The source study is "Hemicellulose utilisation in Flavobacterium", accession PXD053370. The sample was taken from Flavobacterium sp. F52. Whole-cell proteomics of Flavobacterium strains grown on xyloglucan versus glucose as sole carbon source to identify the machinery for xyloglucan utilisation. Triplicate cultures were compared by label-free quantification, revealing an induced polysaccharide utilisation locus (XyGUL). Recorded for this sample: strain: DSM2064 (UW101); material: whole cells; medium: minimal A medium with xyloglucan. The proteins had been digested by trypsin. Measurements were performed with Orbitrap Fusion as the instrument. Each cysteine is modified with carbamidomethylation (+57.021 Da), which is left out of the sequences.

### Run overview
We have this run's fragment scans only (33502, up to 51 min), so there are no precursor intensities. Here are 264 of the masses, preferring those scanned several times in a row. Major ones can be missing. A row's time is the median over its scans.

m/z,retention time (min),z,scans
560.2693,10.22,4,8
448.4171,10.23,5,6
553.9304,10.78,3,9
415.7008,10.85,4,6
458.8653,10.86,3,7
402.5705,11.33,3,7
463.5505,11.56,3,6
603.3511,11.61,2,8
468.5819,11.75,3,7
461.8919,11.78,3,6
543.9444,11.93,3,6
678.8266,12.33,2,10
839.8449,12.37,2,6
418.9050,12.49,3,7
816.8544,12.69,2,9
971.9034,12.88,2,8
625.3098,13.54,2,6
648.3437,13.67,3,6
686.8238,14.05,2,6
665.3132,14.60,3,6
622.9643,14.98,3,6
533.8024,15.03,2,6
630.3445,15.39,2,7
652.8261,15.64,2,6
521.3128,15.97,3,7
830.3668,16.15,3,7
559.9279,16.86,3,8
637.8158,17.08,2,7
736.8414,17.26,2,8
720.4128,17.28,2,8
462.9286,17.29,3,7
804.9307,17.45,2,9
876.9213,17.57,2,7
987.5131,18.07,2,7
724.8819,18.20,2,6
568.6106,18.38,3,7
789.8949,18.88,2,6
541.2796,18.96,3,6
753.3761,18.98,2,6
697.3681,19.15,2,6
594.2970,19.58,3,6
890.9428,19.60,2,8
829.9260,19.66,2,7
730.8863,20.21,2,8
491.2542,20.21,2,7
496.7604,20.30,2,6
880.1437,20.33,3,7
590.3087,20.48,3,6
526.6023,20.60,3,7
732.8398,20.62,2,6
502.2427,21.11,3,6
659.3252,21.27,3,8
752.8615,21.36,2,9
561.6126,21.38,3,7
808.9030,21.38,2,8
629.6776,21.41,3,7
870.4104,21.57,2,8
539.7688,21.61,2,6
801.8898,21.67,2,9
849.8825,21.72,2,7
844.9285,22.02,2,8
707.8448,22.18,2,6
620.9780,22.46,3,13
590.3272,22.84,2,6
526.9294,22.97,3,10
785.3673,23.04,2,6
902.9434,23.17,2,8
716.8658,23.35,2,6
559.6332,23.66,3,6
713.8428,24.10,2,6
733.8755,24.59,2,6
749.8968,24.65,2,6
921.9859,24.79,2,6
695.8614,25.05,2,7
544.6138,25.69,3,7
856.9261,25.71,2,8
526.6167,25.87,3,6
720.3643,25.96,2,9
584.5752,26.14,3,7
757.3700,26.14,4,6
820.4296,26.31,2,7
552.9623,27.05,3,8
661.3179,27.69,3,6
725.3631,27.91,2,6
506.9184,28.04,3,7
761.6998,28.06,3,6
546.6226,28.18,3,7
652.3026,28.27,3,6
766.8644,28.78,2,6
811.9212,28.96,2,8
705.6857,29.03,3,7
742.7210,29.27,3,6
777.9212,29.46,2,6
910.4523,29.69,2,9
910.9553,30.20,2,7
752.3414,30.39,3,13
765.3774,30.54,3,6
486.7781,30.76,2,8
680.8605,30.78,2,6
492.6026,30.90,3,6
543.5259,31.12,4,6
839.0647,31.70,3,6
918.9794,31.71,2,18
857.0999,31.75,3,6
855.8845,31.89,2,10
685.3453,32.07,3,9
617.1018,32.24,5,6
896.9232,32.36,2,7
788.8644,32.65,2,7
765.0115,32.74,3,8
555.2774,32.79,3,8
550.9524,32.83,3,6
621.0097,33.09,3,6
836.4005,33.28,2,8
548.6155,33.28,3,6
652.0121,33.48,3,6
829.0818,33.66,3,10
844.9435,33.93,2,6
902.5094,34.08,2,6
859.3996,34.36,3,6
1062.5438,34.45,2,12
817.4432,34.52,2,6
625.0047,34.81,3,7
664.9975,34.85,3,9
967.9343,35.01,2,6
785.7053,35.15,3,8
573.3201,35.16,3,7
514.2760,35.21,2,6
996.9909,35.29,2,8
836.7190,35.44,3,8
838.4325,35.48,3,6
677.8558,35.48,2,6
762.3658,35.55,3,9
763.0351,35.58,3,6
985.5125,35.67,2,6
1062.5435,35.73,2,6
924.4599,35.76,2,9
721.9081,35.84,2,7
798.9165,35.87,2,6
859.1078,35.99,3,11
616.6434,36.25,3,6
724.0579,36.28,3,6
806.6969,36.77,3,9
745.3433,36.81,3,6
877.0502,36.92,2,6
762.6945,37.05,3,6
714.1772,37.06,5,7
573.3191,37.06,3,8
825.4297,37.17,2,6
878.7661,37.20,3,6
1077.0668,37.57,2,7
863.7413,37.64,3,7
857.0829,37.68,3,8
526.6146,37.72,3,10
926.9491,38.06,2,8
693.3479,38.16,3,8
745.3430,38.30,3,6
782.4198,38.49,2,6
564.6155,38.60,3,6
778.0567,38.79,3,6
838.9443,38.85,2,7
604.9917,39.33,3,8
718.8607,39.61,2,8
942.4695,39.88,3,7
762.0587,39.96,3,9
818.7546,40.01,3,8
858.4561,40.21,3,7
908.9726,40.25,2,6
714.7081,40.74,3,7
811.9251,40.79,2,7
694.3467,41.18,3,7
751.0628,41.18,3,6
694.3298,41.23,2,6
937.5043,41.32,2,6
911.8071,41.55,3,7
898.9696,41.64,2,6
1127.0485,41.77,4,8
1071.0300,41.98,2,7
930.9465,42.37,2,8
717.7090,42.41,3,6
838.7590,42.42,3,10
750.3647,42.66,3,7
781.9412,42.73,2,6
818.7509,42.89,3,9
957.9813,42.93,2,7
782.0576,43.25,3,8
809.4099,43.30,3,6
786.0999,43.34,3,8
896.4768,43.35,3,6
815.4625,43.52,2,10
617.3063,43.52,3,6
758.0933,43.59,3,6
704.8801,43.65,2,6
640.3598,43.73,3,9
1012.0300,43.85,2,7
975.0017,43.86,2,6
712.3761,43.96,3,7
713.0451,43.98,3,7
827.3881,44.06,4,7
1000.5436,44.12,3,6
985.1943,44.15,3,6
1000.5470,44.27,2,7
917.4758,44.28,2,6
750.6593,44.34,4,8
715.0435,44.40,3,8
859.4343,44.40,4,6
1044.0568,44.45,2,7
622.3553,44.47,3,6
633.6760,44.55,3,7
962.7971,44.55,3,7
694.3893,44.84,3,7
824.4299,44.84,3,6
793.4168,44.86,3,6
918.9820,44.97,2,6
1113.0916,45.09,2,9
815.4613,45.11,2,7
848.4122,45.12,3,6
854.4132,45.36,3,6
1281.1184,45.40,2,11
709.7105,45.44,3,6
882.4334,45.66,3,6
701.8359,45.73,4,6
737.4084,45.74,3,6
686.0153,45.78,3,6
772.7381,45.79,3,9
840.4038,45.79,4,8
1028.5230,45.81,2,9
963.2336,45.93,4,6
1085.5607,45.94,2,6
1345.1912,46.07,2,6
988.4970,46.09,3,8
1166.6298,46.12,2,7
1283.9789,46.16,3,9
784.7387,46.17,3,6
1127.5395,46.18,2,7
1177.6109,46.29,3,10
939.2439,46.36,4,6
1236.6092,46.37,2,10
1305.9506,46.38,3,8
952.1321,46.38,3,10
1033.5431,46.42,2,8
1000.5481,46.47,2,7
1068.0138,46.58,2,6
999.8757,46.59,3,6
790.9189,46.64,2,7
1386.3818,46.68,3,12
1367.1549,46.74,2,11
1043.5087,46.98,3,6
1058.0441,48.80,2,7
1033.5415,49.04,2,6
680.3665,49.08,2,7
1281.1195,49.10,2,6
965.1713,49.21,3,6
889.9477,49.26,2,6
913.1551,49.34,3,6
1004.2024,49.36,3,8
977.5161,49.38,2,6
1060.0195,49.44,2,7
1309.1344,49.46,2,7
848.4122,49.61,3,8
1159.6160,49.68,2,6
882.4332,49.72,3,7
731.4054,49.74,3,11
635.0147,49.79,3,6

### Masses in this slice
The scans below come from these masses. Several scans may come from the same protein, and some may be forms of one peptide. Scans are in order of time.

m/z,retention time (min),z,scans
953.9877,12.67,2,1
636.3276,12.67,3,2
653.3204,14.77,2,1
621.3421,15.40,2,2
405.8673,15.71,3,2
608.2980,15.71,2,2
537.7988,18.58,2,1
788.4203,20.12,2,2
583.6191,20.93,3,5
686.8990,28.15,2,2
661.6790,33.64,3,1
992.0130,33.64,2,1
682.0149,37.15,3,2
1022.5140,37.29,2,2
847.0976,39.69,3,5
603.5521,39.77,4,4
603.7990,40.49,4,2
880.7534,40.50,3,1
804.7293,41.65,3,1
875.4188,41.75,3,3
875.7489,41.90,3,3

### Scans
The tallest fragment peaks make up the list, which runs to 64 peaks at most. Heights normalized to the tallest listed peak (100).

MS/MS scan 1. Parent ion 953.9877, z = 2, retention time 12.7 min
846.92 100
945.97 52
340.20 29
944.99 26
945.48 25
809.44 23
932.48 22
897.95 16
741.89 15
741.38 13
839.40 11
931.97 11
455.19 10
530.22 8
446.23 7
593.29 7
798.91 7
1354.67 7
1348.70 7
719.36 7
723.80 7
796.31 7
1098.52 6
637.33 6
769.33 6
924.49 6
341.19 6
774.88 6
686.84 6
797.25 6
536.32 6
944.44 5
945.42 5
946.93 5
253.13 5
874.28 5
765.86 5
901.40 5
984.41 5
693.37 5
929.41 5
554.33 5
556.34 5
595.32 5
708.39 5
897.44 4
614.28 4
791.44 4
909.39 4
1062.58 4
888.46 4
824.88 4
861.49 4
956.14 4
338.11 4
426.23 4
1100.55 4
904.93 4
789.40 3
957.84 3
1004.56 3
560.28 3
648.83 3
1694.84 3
Best match: ITPNKPGTPGVGNNNNANK
Reliability: confident
Lower-ranked matches: none in contention
Interpreted peaks: 340.20 [int(PNK)], 426.23 [b4], 446.23 [y4], 536.32 [b5-18], 554.33 [b5], 560.28 [y5], 708.39 [b7], 741.38 [y15^2], 741.89 [y15^2 isotope], 789.40 [y16-18^2], 791.44 [b8-18], 809.44 [b8], 846.92 [y17^2], 897.44 [y18^2], 944.44 [y9], 944.99 [p-18^2], 945.48 [p-17^2], 945.97 [p-17^2 isotope], 1062.58 [b11], 1098.52 [y11]

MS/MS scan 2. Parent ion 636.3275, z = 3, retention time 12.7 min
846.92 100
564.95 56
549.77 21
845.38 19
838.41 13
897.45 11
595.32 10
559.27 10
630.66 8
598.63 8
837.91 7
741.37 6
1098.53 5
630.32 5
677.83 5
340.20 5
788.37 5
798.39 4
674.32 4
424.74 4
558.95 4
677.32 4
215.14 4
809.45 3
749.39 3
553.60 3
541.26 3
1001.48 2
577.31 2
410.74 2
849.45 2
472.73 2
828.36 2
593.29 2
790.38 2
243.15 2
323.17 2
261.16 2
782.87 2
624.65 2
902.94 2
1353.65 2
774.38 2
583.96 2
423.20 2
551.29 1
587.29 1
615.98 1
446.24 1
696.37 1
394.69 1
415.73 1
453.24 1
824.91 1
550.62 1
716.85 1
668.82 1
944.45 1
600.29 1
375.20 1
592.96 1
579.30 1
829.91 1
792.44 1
Same neutral mass as scan 1, in a different charge state and at about the same time. Shared peaks include that scan's b8, y4, y9, y11, y15^2, y17^2 and y18^2.
Best match: ITPNKPGTPGVGNNNNANK
Reliability: confident
Lower-ranked matches: none in contention
Interpreted peaks: 215.14 [b2], 243.15 [y2-18], 261.16 [y2], 340.20 [int(PNK)], 394.69 [y7^2], 423.20 [y8^2], 446.24 [y4], 472.73 [y9^2], 541.26 [y11-17^2], 549.77 [y11^2], 564.95 [y17^3], 595.32 [int(PNKPGT)], 598.63 [y18^3], 600.29 [y12^2], 630.32 [p-18^3], 630.66 [p-17^3], 668.82 [y14-17^2], 674.32 [y6], 677.32 [y14^2], 677.83 [y14^2 isotope], 741.37 [y15^2], 788.37 [y7], 798.39 [y16^2], 809.45 [b8], 828.36 [y8-17], 837.91 [y17-18^2], 838.41 [y17-17^2], 845.38 [y8], 846.92 [y17^2], 897.45 [y18^2], 944.45 [y9], 1001.48 [y10], 1098.53 [y11], 1353.65 [y14]

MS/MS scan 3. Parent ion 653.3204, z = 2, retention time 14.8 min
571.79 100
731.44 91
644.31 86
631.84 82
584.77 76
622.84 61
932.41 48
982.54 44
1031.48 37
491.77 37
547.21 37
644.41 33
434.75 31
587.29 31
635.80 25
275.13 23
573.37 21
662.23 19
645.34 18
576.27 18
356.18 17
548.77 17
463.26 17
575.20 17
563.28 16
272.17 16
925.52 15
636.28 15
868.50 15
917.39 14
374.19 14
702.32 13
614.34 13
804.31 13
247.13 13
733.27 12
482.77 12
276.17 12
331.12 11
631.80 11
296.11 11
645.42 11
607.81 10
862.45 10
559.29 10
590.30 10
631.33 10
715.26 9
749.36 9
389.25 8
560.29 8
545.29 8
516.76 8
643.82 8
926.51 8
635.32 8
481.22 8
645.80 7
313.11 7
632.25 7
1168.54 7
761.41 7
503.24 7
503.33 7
Best match: YCGGHSAAIITR
Reliability: confident
Lower-ranked matches: none in contention
Interpreted peaks: 276.17 [y2], 296.11 [a2], 389.25 [y3], 434.75 [y8^2], 463.26 [y9^2], 482.77 [y10-18^2], 491.77 [y10^2], 547.21 [a5], 563.28 [y11-17^2], 571.79 [y11^2], 573.37 [y5], 575.20 [b5], 644.31 [p-18^2], 644.41 [y6], 662.23 [b6], 715.26 [b7-18], 731.44 [y7], 733.27 [b7], 804.31 [b8], 868.50 [y8], 917.39 [b9], 925.52 [y9], 982.54 [y10]
Likely interfering peptide: HHVTEDWEPR (2+, m/z 653.30): 275.13 [b2], 374.19 [b3], 587.29 [y4], 702.32 [y5], 932.41 [y7], 1031.48 [y8]

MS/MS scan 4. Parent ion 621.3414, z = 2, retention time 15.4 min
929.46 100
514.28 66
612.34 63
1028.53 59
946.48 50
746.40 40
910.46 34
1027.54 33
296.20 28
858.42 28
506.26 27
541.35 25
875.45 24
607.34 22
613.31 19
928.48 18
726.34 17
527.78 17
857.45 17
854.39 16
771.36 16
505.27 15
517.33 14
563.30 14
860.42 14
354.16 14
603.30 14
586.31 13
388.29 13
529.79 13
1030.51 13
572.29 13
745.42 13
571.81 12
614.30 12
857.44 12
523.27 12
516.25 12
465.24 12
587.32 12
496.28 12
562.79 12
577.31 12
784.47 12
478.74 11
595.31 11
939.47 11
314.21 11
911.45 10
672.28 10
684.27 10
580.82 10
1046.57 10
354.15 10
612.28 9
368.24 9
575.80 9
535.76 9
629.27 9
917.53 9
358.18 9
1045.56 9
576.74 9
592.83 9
Best match: TIENDKPVIGR
Reliability: fairly confident
Lower-ranked matches: none in contention
Interpreted peaks: 505.27 [y9-18^2], 514.28 [y9^2], 541.35 [y5], 612.34 [p-18^2], 784.47 [y7], 1027.54 [y9]

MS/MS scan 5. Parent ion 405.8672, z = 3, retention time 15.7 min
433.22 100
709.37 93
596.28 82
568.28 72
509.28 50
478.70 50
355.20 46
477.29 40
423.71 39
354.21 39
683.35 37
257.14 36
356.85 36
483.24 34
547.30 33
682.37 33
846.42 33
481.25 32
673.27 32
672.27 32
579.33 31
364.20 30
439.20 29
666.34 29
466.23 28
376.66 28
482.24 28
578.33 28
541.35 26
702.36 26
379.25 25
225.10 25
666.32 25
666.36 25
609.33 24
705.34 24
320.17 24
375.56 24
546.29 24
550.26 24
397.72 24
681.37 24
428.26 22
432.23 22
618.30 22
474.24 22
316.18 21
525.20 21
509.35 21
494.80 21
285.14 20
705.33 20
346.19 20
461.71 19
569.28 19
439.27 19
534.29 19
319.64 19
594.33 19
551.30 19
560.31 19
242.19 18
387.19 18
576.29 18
Best match: FHFTHDNGIK
Reliability: fairly confident
Lower-ranked matches: none in contention
Interpreted peaks: 242.19 [y2-18], 257.14 [a2], 285.14 [b2], 356.85 [y9^3], 466.23 [y8^2], 478.70 [b8^2], 546.29 [y5], 666.32 [y6-17], 683.35 [y6]

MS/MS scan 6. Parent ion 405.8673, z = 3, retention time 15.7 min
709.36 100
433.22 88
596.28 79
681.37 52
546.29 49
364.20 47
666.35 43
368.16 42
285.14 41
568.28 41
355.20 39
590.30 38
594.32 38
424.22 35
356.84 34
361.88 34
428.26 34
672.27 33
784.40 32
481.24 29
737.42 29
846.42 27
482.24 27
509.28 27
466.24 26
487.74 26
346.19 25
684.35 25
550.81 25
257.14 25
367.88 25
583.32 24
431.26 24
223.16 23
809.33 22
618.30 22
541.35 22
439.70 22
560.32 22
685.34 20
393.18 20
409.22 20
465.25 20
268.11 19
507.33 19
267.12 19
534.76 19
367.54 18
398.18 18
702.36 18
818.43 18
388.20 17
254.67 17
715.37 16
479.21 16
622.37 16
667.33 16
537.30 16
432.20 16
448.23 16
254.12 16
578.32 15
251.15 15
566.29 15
The same precursor as scan 5 and at about the same time. The peaks in common include scan 5's b2, y5, y8^2 and y9^3.
Best match: FHFTHDNGIK
Reliability: fairly confident
Lower-ranked matches: none in contention
Interpreted peaks: 257.14 [a2], 267.12 [b2-18], 285.14 [b2], 356.84 [y9^3], 393.18 [b6^2], 431.26 [y4], 432.20 [b3], 466.24 [y8^2], 534.76 [y9^2], 546.29 [y5], 784.40 [y7]

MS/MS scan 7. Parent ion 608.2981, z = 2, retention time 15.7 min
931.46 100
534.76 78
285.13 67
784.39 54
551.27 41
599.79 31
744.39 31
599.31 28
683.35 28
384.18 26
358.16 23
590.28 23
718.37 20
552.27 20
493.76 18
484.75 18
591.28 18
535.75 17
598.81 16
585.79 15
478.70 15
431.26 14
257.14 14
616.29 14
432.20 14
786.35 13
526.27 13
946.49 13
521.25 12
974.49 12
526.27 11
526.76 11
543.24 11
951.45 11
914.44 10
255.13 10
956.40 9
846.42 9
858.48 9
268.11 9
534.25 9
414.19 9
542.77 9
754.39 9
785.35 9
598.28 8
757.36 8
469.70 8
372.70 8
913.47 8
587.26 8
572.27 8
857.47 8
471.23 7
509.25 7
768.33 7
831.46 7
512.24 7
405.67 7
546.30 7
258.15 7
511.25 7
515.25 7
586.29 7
The same neutral mass as scan 6, at another charge and at about the same time. Recurring here: that scan's b2, b3, y4, y7 and y9^2.
Best match: FHFTHDNGIK
Reliability: confident
Lower-ranked matches: none in contention
Interpreted peaks: 257.14 [a2], 285.13 [b2], 414.19 [b3-18], 431.26 [y4], 432.20 [b3], 469.70 [b8-18^2], 478.70 [b8^2], 534.76 [y9^2], 683.35 [y6], 784.39 [y7], 914.44 [y8-17], 931.46 [y8], 956.40 [b8]

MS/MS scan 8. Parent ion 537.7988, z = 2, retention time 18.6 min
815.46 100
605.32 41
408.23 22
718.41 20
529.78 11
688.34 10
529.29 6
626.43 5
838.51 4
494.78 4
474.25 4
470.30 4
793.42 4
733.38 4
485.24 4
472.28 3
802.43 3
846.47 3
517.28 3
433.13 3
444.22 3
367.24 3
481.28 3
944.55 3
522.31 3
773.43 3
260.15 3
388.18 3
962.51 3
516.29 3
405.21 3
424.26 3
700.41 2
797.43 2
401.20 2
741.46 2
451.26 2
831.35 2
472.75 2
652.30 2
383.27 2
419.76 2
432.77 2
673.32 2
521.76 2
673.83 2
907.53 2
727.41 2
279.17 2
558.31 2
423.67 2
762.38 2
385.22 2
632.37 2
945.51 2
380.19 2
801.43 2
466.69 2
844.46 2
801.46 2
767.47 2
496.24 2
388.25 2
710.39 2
Best match: MKPLSIETR
Reliability: confident
Lower-ranked matches: none in contention
Interpreted peaks: 260.15 [b2], 388.18 [y3-17], 405.21 [y3], 408.23 [y7^2], 472.28 [y8^2], 529.29 [p-17^2], 605.32 [y5], 700.41 [y6-18], 718.41 [y6], 815.46 [y7]

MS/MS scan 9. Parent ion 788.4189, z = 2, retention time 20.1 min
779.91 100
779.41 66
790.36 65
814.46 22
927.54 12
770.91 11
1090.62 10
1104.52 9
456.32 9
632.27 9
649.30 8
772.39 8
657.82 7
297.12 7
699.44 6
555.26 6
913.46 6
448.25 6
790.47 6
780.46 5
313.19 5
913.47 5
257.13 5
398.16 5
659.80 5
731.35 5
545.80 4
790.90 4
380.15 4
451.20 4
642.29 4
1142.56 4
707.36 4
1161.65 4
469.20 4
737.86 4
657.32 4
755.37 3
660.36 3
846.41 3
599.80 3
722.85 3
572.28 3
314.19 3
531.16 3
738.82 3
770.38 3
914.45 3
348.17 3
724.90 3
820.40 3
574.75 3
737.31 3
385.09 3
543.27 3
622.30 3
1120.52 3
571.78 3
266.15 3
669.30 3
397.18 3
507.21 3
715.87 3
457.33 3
Best match: QQGTAYIDDKPIVK
Reliability: confident
Lower-ranked matches: none in contention
Interpreted peaks: 257.13 [b2], 297.12 [b3-17], 397.18 [b4-18], 398.16 [b4-17], 456.32 [y4], 469.20 [b5-17], 507.21 [int(YIDD)], 545.80 [y9^2], 632.27 [b6-17], 649.30 [b6], 657.32 [b12-17^2], 660.36 [y12^2], 699.44 [y6], 715.87 [y13-17^2], 779.41 [p-18^2], 779.91 [p-17^2], 814.46 [y7], 927.54 [y8], 1090.62 [y9], 1120.52 [b10], 1161.65 [y10]

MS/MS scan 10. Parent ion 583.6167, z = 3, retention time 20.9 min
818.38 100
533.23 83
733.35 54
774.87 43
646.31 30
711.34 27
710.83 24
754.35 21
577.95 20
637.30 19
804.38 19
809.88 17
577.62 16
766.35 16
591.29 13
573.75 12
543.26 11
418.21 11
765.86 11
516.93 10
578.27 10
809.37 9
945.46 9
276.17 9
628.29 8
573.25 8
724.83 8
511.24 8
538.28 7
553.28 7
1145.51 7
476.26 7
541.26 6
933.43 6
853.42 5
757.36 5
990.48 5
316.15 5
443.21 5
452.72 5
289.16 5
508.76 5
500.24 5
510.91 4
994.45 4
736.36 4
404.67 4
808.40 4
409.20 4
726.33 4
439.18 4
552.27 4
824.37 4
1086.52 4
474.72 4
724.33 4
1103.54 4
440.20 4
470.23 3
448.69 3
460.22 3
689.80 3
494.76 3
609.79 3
Best match: ISQFKPDEASIDENR
Reliability: confident
Lower-ranked matches: none in contention
Interpreted peaks: 276.17 [int(FK)], 289.16 [y2], 316.15 [int(SID)], 418.21 [y3], 500.24 [b9-17^2], 508.76 [b9^2], 533.23 [y4], 543.26 [b10-18^2], 552.27 [b10^2], 573.25 [y10^2], 573.75 [y10^2 isotope], 577.62 [p-18^3], 577.95 [p-17^3], 628.29 [y11-18^2], 637.30 [y11^2], 646.31 [y5], 710.83 [y12^2], 711.34 [y12^2 isotope], 733.35 [y6], 765.86 [y13-18^2], 766.35 [y13-17^2], 774.87 [y13^2], 804.38 [y7], 809.37 [y14-18^2], 809.88 [y14-18^2 isotope], 818.38 [y14^2], 933.43 [y8], 945.46 [b8], 1086.52 [b10-17], 1103.54 [b10], 1145.51 [y10]
Likely interfering peptide: YHPHGDTSVYDAMVR (3+, m/z 583.26): 476.26 [y4], 591.29 [y5], 754.35 [y6], 853.42 [y7]

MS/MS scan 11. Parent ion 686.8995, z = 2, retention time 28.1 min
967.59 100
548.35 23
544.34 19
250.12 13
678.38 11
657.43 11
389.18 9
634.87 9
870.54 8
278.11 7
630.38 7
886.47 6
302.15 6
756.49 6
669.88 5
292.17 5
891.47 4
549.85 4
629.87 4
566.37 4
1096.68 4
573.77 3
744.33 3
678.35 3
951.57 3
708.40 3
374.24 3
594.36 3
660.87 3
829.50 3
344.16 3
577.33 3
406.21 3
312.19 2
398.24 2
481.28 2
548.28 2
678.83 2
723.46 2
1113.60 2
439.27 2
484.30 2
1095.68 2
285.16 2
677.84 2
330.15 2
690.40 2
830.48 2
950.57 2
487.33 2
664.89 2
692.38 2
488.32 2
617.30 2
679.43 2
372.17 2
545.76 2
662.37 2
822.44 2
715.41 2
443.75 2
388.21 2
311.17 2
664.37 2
Best match: NYKPNVIGLNLK
Reliability: confident
Lower-ranked matches: none in contention
Interpreted peaks: 250.12 [a2], 278.11 [b2], 292.17 [int(YK)], 374.24 [y3], 389.18 [b3-17], 398.24 [int(IGLN)], 406.21 [b3], 439.27 [int(KPNV)], 443.75 [b8^2], 481.28 [int(PNVIG)], 484.30 [y9^2], 487.33 [y4], 544.34 [y5], 548.35 [y10^2], 594.36 [int(PNVIGL)], 617.30 [b5], 629.87 [y11^2], 657.43 [y6], 678.38 [p-17^2], 756.49 [y7], 870.54 [y8], 886.47 [b8], 950.57 [y9-17], 967.59 [y9], 1095.68 [y10], 1113.60 [b10]

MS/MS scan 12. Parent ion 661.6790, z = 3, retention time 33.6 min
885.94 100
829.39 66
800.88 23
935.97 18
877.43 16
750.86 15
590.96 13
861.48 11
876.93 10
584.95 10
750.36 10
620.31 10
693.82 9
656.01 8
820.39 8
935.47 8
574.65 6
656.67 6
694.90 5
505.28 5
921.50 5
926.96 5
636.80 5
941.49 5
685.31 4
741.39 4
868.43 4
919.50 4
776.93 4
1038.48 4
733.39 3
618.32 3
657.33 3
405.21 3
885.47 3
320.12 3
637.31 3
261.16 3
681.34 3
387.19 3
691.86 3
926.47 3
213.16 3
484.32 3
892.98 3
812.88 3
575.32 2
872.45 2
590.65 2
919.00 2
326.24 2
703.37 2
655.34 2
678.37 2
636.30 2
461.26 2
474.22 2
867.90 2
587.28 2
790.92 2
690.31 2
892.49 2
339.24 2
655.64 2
Best match: IVIGTIDSQDHAIDMINK
Reliability: confident
Lower-ranked matches: none in contention
Interpreted peaks: 213.16 [b2], 261.16 [y2], 326.24 [b3], 387.19 [int(GTID)], 484.32 [b5], 505.28 [y4], 590.96 [y16^3], 620.31 [y5], 636.30 [y11^2], 656.01 [p-17^3], 685.31 [y12-17^2], 693.82 [y12^2], 733.39 [y6], 750.36 [y13^2], 750.86 [y13^2 isotope], 800.88 [y14^2], 820.39 [y15-18^2], 829.39 [y15^2], 876.93 [y16-18^2], 877.43 [y16-17^2], 885.94 [y16^2], 926.47 [y17-18^2], 926.96 [y17-17^2], 935.47 [y17^2], 941.49 [y8], 1038.48 [y9-18]

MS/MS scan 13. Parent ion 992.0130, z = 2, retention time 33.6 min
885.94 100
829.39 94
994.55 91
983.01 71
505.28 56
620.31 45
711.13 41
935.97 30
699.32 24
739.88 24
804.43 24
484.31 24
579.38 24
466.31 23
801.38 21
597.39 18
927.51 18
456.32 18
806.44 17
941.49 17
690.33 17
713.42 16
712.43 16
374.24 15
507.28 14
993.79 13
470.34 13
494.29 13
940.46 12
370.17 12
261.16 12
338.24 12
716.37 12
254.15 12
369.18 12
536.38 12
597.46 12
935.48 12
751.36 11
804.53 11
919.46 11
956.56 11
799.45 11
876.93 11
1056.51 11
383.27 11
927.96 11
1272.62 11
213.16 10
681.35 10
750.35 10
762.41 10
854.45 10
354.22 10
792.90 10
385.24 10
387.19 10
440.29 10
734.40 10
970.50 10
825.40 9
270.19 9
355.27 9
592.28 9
The same neutral mass as scan 12, at another charge and at about the same time. The peaks in common include that scan's y2, y4, y5, y8, y13^2, y15^2, y16^2 and y17^2.
Best match: IVIGTIDSQDHAIDMINK
Reliability: confident
Lower-ranked matches: none in contention
Interpreted peaks: 213.16 [b2], 261.16 [y2], 355.27 [a4], 374.24 [y3], 383.27 [b4], 385.24 [int(IGTI)], 387.19 [int(GTID)], 456.32 [a5], 466.31 [b5-18], 484.31 [b5], 505.28 [y4], 579.38 [b6-18], 597.39 [b6], 620.31 [y5], 712.43 [b7], 716.37 [y6-17], 739.88 [b14^2], 750.35 [y13^2], 799.45 [b8], 804.43 [y7], 829.39 [y15^2], 876.93 [y16-18^2], 885.94 [y16^2], 927.51 [b9], 935.48 [y17^2], 941.49 [y8], 983.01 [p-18^2], 1056.51 [y9]

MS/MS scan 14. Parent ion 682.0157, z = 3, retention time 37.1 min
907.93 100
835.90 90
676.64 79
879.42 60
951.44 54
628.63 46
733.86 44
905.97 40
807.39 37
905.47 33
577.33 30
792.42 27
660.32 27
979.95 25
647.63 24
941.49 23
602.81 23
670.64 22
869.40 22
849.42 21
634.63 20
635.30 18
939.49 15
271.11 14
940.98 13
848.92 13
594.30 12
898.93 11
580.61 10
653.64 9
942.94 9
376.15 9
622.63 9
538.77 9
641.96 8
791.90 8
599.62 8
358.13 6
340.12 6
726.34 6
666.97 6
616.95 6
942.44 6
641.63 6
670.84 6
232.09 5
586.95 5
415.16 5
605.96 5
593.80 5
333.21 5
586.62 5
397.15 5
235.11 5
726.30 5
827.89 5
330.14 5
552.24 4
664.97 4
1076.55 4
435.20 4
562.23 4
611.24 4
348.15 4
Best match: YALNIETEKLPADFYEK
Reliability: fairly confident
Lower-ranked matches: none in contention
Interpreted peaks: 435.20 [y7^2], 670.84 [y11^2], 791.90 [y13^2], 848.92 [y14^2], 849.42 [y14^2 isotope], 869.40 [y7], 905.47 [y15^2], 905.97 [y15^2 isotope], 940.98 [y16^2], 941.49 [y16^2 isotope]

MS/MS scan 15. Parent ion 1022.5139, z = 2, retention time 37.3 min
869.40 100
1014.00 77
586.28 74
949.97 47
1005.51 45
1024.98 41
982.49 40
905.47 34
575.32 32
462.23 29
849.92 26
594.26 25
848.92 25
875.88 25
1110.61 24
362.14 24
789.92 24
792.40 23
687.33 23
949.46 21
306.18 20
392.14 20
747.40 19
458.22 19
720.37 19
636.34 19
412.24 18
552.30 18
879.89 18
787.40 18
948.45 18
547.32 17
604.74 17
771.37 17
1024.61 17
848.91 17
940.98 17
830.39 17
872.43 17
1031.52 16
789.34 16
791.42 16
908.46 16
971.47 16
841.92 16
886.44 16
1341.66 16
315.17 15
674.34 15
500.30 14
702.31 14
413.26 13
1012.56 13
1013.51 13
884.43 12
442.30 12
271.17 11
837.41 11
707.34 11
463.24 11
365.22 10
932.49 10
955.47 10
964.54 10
The same neutral mass as scan 14, in a different charge state and at about the same time. The peaks in common include scan 14's y7, y14^2, y15^2 and y16^2.
Best match: YALNIETEKLPADFYEK
Reliability: confident
Lower-ranked matches: none in contention
Interpreted peaks: 462.23 [b4], 547.32 [a5], 575.32 [b5], 586.28 [y4], 594.26 [int(PADFY)], 687.33 [b6-17], 787.40 [b7-18], 848.92 [y14^2], 869.40 [y7], 905.47 [y15^2], 940.98 [y16^2], 949.46 [b16^2], 982.49 [y8], 1013.51 [p-18^2], 1014.00 [p-17^2]

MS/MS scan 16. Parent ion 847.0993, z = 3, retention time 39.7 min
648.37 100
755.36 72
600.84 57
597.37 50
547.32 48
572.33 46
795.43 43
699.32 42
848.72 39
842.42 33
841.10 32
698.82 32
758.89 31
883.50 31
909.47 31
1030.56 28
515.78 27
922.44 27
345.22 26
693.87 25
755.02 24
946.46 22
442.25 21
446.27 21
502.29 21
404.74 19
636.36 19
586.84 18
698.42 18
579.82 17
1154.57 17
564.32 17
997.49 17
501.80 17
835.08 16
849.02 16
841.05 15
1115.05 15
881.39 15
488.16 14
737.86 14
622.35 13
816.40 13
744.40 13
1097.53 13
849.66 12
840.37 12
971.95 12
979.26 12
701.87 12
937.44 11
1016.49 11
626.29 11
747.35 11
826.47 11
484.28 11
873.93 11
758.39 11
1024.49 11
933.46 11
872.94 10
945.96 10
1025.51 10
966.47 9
Best match: KQLNITQGFLGADEN[+0.9840]NFTTTLGR
Reliability: fairly confident
Lower-ranked matches: none in contention
Interpreted peaks: 345.22 [y3], 404.74 [b7-18^2], 442.25 [b8^2], 446.27 [y4], 484.28 [b4], 515.78 [b9^2], 547.32 [y5], 572.33 [b10^2], 597.37 [b5], 600.84 [b11^2], 626.29 [y11-17^2], 636.36 [b12^2], 648.37 [y6], 693.87 [b13^2], 698.42 [b6], 698.82 [y13^2], 699.32 [y13^2 isotope], 755.36 [y14^2], 758.39 [b14^2], 795.43 [y7], 826.47 [b7], 841.10 [p-18^3], 872.94 [b16^2], 883.50 [b8], 909.47 [y8], 937.44 [b17-18^2], 946.46 [b17^2], 971.95 [y18^2], 1024.49 [y9], 1030.56 [b9], 1154.57 [b21^2]

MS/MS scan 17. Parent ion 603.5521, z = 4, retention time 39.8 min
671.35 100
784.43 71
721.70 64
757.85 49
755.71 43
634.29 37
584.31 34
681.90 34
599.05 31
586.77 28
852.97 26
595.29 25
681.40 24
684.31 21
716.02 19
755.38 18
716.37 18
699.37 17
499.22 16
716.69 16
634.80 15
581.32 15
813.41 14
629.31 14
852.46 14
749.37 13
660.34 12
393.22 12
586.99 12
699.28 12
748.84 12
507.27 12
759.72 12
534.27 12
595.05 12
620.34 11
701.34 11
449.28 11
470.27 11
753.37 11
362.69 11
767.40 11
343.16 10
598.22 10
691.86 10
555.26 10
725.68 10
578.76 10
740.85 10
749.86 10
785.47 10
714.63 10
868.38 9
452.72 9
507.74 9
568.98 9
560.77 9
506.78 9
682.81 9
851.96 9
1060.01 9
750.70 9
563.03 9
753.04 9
Best match: FTNATHNLDGTLNDLLSNVSHK
Reliability: confident
Lower-ranked matches: none in contention
Interpreted peaks: 470.27 [y4], 499.22 [b9-17^2], 506.78 [y9^2], 507.74 [b9^2], 584.31 [y5], 586.77 [b11^2], 599.05 [p-18^4], 620.34 [y11^2], 634.80 [b12-17^2], 671.35 [y6], 699.37 [y13^2], 721.70 [y20^3], 748.84 [b14-18^2], 755.38 [y21^3], 755.71 [b21^3], 757.85 [b14^2], 767.40 [y7-17], 784.43 [y7], 813.41 [y15^2]

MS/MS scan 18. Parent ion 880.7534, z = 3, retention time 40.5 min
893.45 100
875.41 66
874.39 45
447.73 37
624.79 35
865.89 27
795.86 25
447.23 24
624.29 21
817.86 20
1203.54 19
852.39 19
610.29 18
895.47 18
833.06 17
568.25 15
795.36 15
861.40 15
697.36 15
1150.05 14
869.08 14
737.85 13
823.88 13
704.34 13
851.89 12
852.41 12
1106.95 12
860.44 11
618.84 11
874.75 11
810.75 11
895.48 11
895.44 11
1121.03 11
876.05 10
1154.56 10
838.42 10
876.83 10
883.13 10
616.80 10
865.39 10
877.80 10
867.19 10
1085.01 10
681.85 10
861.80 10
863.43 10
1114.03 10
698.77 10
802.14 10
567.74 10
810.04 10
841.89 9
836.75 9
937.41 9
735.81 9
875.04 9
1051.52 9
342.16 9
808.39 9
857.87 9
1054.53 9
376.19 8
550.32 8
Best match: LQDYNHFSEIINDGTPIVM[+15.9949]FDR
Reliability: fairly confident
Lower-ranked matches: none in contention
Interpreted peaks: 342.16 [y5^2], 447.23 [y7^2], 567.74 [b9^2], 624.29 [b10^2], 737.85 [b12^2], 795.36 [b13^2], 795.86 [b13^2 isotope], 823.88 [b14^2], 865.39 [b15-18^2], 865.89 [b15-17^2], 874.39 [b15^2], 874.75 [p-18^3], 893.45 [y7], 1051.52 [y9]

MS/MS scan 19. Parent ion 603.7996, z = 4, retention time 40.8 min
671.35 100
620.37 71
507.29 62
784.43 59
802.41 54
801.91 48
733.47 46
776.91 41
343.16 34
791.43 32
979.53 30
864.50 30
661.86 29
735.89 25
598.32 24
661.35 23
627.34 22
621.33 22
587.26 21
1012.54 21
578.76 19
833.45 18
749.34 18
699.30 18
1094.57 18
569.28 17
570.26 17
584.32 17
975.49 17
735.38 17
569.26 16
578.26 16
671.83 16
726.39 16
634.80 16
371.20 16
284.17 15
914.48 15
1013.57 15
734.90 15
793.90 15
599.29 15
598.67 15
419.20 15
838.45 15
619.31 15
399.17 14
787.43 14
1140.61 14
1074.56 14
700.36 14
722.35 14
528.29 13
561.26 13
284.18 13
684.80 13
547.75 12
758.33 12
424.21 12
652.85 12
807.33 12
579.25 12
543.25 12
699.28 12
Best match: FTNATHN[+0.9840]LDGTLNDLLSNVSHK
Reliability: tentative
Lower-ranked matches: FTN[+0.9840]ATHNLDGTLNDLLSNVSHK, doubtful; FTNATHNLDGTLN[+0.9840]DLLSNVSHK, doubtful
The doubt is over which residue is modified.
Interpreted peaks, taking the likeliest candidate: 284.17 [y2], 343.16 [int(LND)], 371.20 [y3], 578.26 [b11-18^2], 578.76 [b11-17^2], 584.32 [y5], 587.26 [b11^2], 599.29 [p-18^4], 634.80 [b12-18^2], 661.86 [y12-18^2], 671.35 [y6], 749.34 [b14-18^2], 758.33 [b14^2], 784.43 [y7], 1012.54 [y9]

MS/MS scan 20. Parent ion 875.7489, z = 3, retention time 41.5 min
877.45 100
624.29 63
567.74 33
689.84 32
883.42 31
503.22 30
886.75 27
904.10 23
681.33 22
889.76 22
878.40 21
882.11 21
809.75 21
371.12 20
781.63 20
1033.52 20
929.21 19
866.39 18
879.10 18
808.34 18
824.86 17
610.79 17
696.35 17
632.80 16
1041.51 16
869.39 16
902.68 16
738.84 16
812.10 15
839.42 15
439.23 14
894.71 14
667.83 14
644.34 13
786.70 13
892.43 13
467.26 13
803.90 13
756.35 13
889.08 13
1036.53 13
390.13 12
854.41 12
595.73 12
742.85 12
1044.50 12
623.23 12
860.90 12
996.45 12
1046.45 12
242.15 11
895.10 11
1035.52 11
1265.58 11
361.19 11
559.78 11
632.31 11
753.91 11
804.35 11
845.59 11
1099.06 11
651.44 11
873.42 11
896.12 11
Best match: LQDYNHFSEIIN[+0.9840]DGTPIVMFDR
Reliability: leaning
Lower-ranked matches: none in contention
Interpreted peaks: 242.15 [b2], 439.23 [y7^2], 503.22 [b8^2], 567.74 [b9^2], 624.29 [b10^2], 681.33 [y12-17^2], 689.84 [y12^2], 854.41 [y15^2], 866.39 [b15-17^2], 877.45 [y7], 1035.52 [y9], 1036.53 [y9 isotope], 1044.50 [y18-18^2], 1265.58 [y11]

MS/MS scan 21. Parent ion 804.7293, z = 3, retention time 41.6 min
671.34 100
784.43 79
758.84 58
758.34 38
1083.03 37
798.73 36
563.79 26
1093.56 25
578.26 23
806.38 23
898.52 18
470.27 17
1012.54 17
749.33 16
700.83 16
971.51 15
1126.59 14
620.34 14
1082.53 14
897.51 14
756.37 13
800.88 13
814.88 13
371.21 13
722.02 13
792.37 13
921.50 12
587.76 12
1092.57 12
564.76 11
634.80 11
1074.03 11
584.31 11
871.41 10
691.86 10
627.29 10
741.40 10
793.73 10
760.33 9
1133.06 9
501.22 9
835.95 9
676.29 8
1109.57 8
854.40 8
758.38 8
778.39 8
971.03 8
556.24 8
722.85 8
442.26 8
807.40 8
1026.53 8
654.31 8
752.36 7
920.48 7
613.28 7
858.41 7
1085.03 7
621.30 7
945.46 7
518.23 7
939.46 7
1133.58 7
Compared with scan 17, the neutral mass is about 0.99 Da heavier. The peaks in common include that scan's y4, y5, y6, y7 and y11^2. Shifted by that mass, divided by the ion's charge: scan 17's b14^2 to 758.34, y20^3 to 722.02.
Best match: FTNATHN[+0.9840]LDGTLNDLLSNVSHK
Reliability: tentative
Lower-ranked matches: FTN[+0.9840]ATHNLDGTLNDLLSNVSHK, doubtful
The doubt is over which residue is modified.
Interpreted peaks, taking the likeliest candidate: 371.21 [y3], 470.27 [y4], 518.23 [b5-17], 563.79 [y10^2], 578.26 [b11-18^2], 584.31 [y5], 620.34 [y11^2], 634.80 [b12-18^2], 654.31 [y6-17], 671.34 [y6], 700.83 [b13^2], 722.02 [y20^3], 749.33 [b14-18^2], 758.34 [b14^2], 758.84 [b14^2 isotope], 784.43 [y7], 798.73 [p-18^3], 814.88 [b15^2], 871.41 [b16^2], 897.51 [y8], 939.46 [y17^2], 1012.54 [y9], 1074.03 [y20-17^2], 1082.53 [y20^2], 1126.59 [y10], 1133.06 [y21^2]

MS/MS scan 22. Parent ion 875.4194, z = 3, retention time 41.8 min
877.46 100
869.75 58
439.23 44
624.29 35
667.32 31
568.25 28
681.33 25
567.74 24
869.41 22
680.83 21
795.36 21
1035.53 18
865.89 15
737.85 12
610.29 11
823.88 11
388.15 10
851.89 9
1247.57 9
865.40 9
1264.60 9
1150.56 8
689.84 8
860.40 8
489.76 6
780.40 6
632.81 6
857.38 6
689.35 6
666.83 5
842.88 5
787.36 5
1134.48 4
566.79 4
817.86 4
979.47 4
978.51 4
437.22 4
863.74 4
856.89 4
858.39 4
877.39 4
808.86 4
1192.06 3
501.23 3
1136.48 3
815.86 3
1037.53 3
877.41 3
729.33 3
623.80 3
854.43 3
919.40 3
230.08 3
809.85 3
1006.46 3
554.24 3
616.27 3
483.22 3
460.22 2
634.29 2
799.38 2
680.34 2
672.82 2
Against scan 18, the neutral mass is about 16.00 Da lighter. Shared peaks include that scan's b9^2, b10^2, b12^2, b13^2 and b14^2. Shifted by that mass, divided by the ion's charge: that scan's y7 to 877.46, y7^2 to 439.23, y9 to 1035.53.
Best match: LQDYNHFSEIINDGTPIVMFDR
Reliability: confident
Lower-ranked matches: none in contention
Interpreted peaks: 230.08 [int(ND)], 388.15 [int(NDGT)], 439.23 [y7^2], 489.76 [y8^2], 567.74 [b9^2], 568.25 [y4], 616.27 [b5-18], 623.80 [y11-18^2], 624.29 [b10^2], 632.81 [y11^2], 634.29 [b5], 667.32 [y5], 680.34 [y12-18^2], 680.83 [b11^2], 681.33 [b11^2 isotope], 689.35 [y12^2], 689.84 [y12^2 isotope], 729.33 [b12-17^2], 737.85 [b12^2], 780.40 [y6], 795.36 [b13^2], 823.88 [b14^2], 865.40 [b15-18^2], 865.89 [b15-17^2], 869.41 [p-18^3], 869.75 [p-17^3], 877.46 [y7], 978.51 [y8], 979.47 [b17^2], 1035.53 [y9], 1134.48 [b9], 1150.56 [y10], 1192.06 [y20^2], 1247.57 [b10], 1264.60 [y11]

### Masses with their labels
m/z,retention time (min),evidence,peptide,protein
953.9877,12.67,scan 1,ITPNKPGTPGVGNNNNANK,-
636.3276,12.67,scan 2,ITPNKPGTPGVGNNNNANK,-
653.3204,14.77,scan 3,YCGGHSAAIITR,proA
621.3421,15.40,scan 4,TIENDKPVIGR,-
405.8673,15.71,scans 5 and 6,FHFTHDNGIK,proA
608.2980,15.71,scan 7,FHFTHDNGIK,proA
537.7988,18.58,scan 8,MKPLSIETR,proA
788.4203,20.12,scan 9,QQGTAYIDDKPIVK,-
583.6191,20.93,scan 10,ISQFKPDEASIDENR,DUF1697 domain containing protein (A0A444VTE7)
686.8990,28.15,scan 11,NYKPNVIGLNLK,Periplasmic binding protein/LacI transcriptional regulator (A0A444VU81)
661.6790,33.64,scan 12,IVIGTIDSQDHAIDMINK,a variant or close relative of proA
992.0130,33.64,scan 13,IVIGTIDSQDHAIDMINK,a variant or close relative of proA
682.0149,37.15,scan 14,YALNIETEKLPADFYEK,Peptidase M16 inactive domain protein (A0AAC9GH84)
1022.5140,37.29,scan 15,YALNIETEKLPADFYEK,Peptidase M16 inactive domain protein (A0AAC9GH84)
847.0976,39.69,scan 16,KQLNITQGFLGADEN[+0.9840]NFTTTLGR,Aspartokinase (A0A444W0M8)
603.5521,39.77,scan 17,FTNATHNLDGTLNDLLSNVSHK,-
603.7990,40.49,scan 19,FTNATHN[+0.9840]LDGTLNDLLSNVSHK (only a guess),-
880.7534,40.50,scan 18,LQDYNHFSEIINDGTPIVM[+15.9949]FDR,Periplasmic binding protein/LacI transcriptional regulator (A0A444VU81)
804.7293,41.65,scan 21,FTNATHN[+0.9840]LDGTLNDLLSNVSHK (site uncertain),-
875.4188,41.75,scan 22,LQDYNHFSEIINDGTPIVMFDR,Periplasmic binding protein/LacI transcriptional regulator (A0A444VU81)
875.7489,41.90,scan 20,LQDYNHFSEIIN[+0.9840]DGTPIVMFDR (uncertain),"Periplasmic binding protein/LacI transcriptional regulator (A0A444VU81), if the peptide is right"

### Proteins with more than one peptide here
- Scans 3, 5, 6, 7, 8, 12 and 13: 4 peptides of Gamma-glutamyl phosphate reductase (proA, A0ABY0LRG6, Flavobacterium anhuiense) or of its close relatives.
- Scans 11, 18 and 22: 2 peptides of Periplasmic binding protein/LacI transcriptional regulator (NU08_3787, A0A444VU81, Flavobacterium anhuiense). These scans cover residues 47-58 and 133-154 of its 341 residues. Scan 20 may belong here too.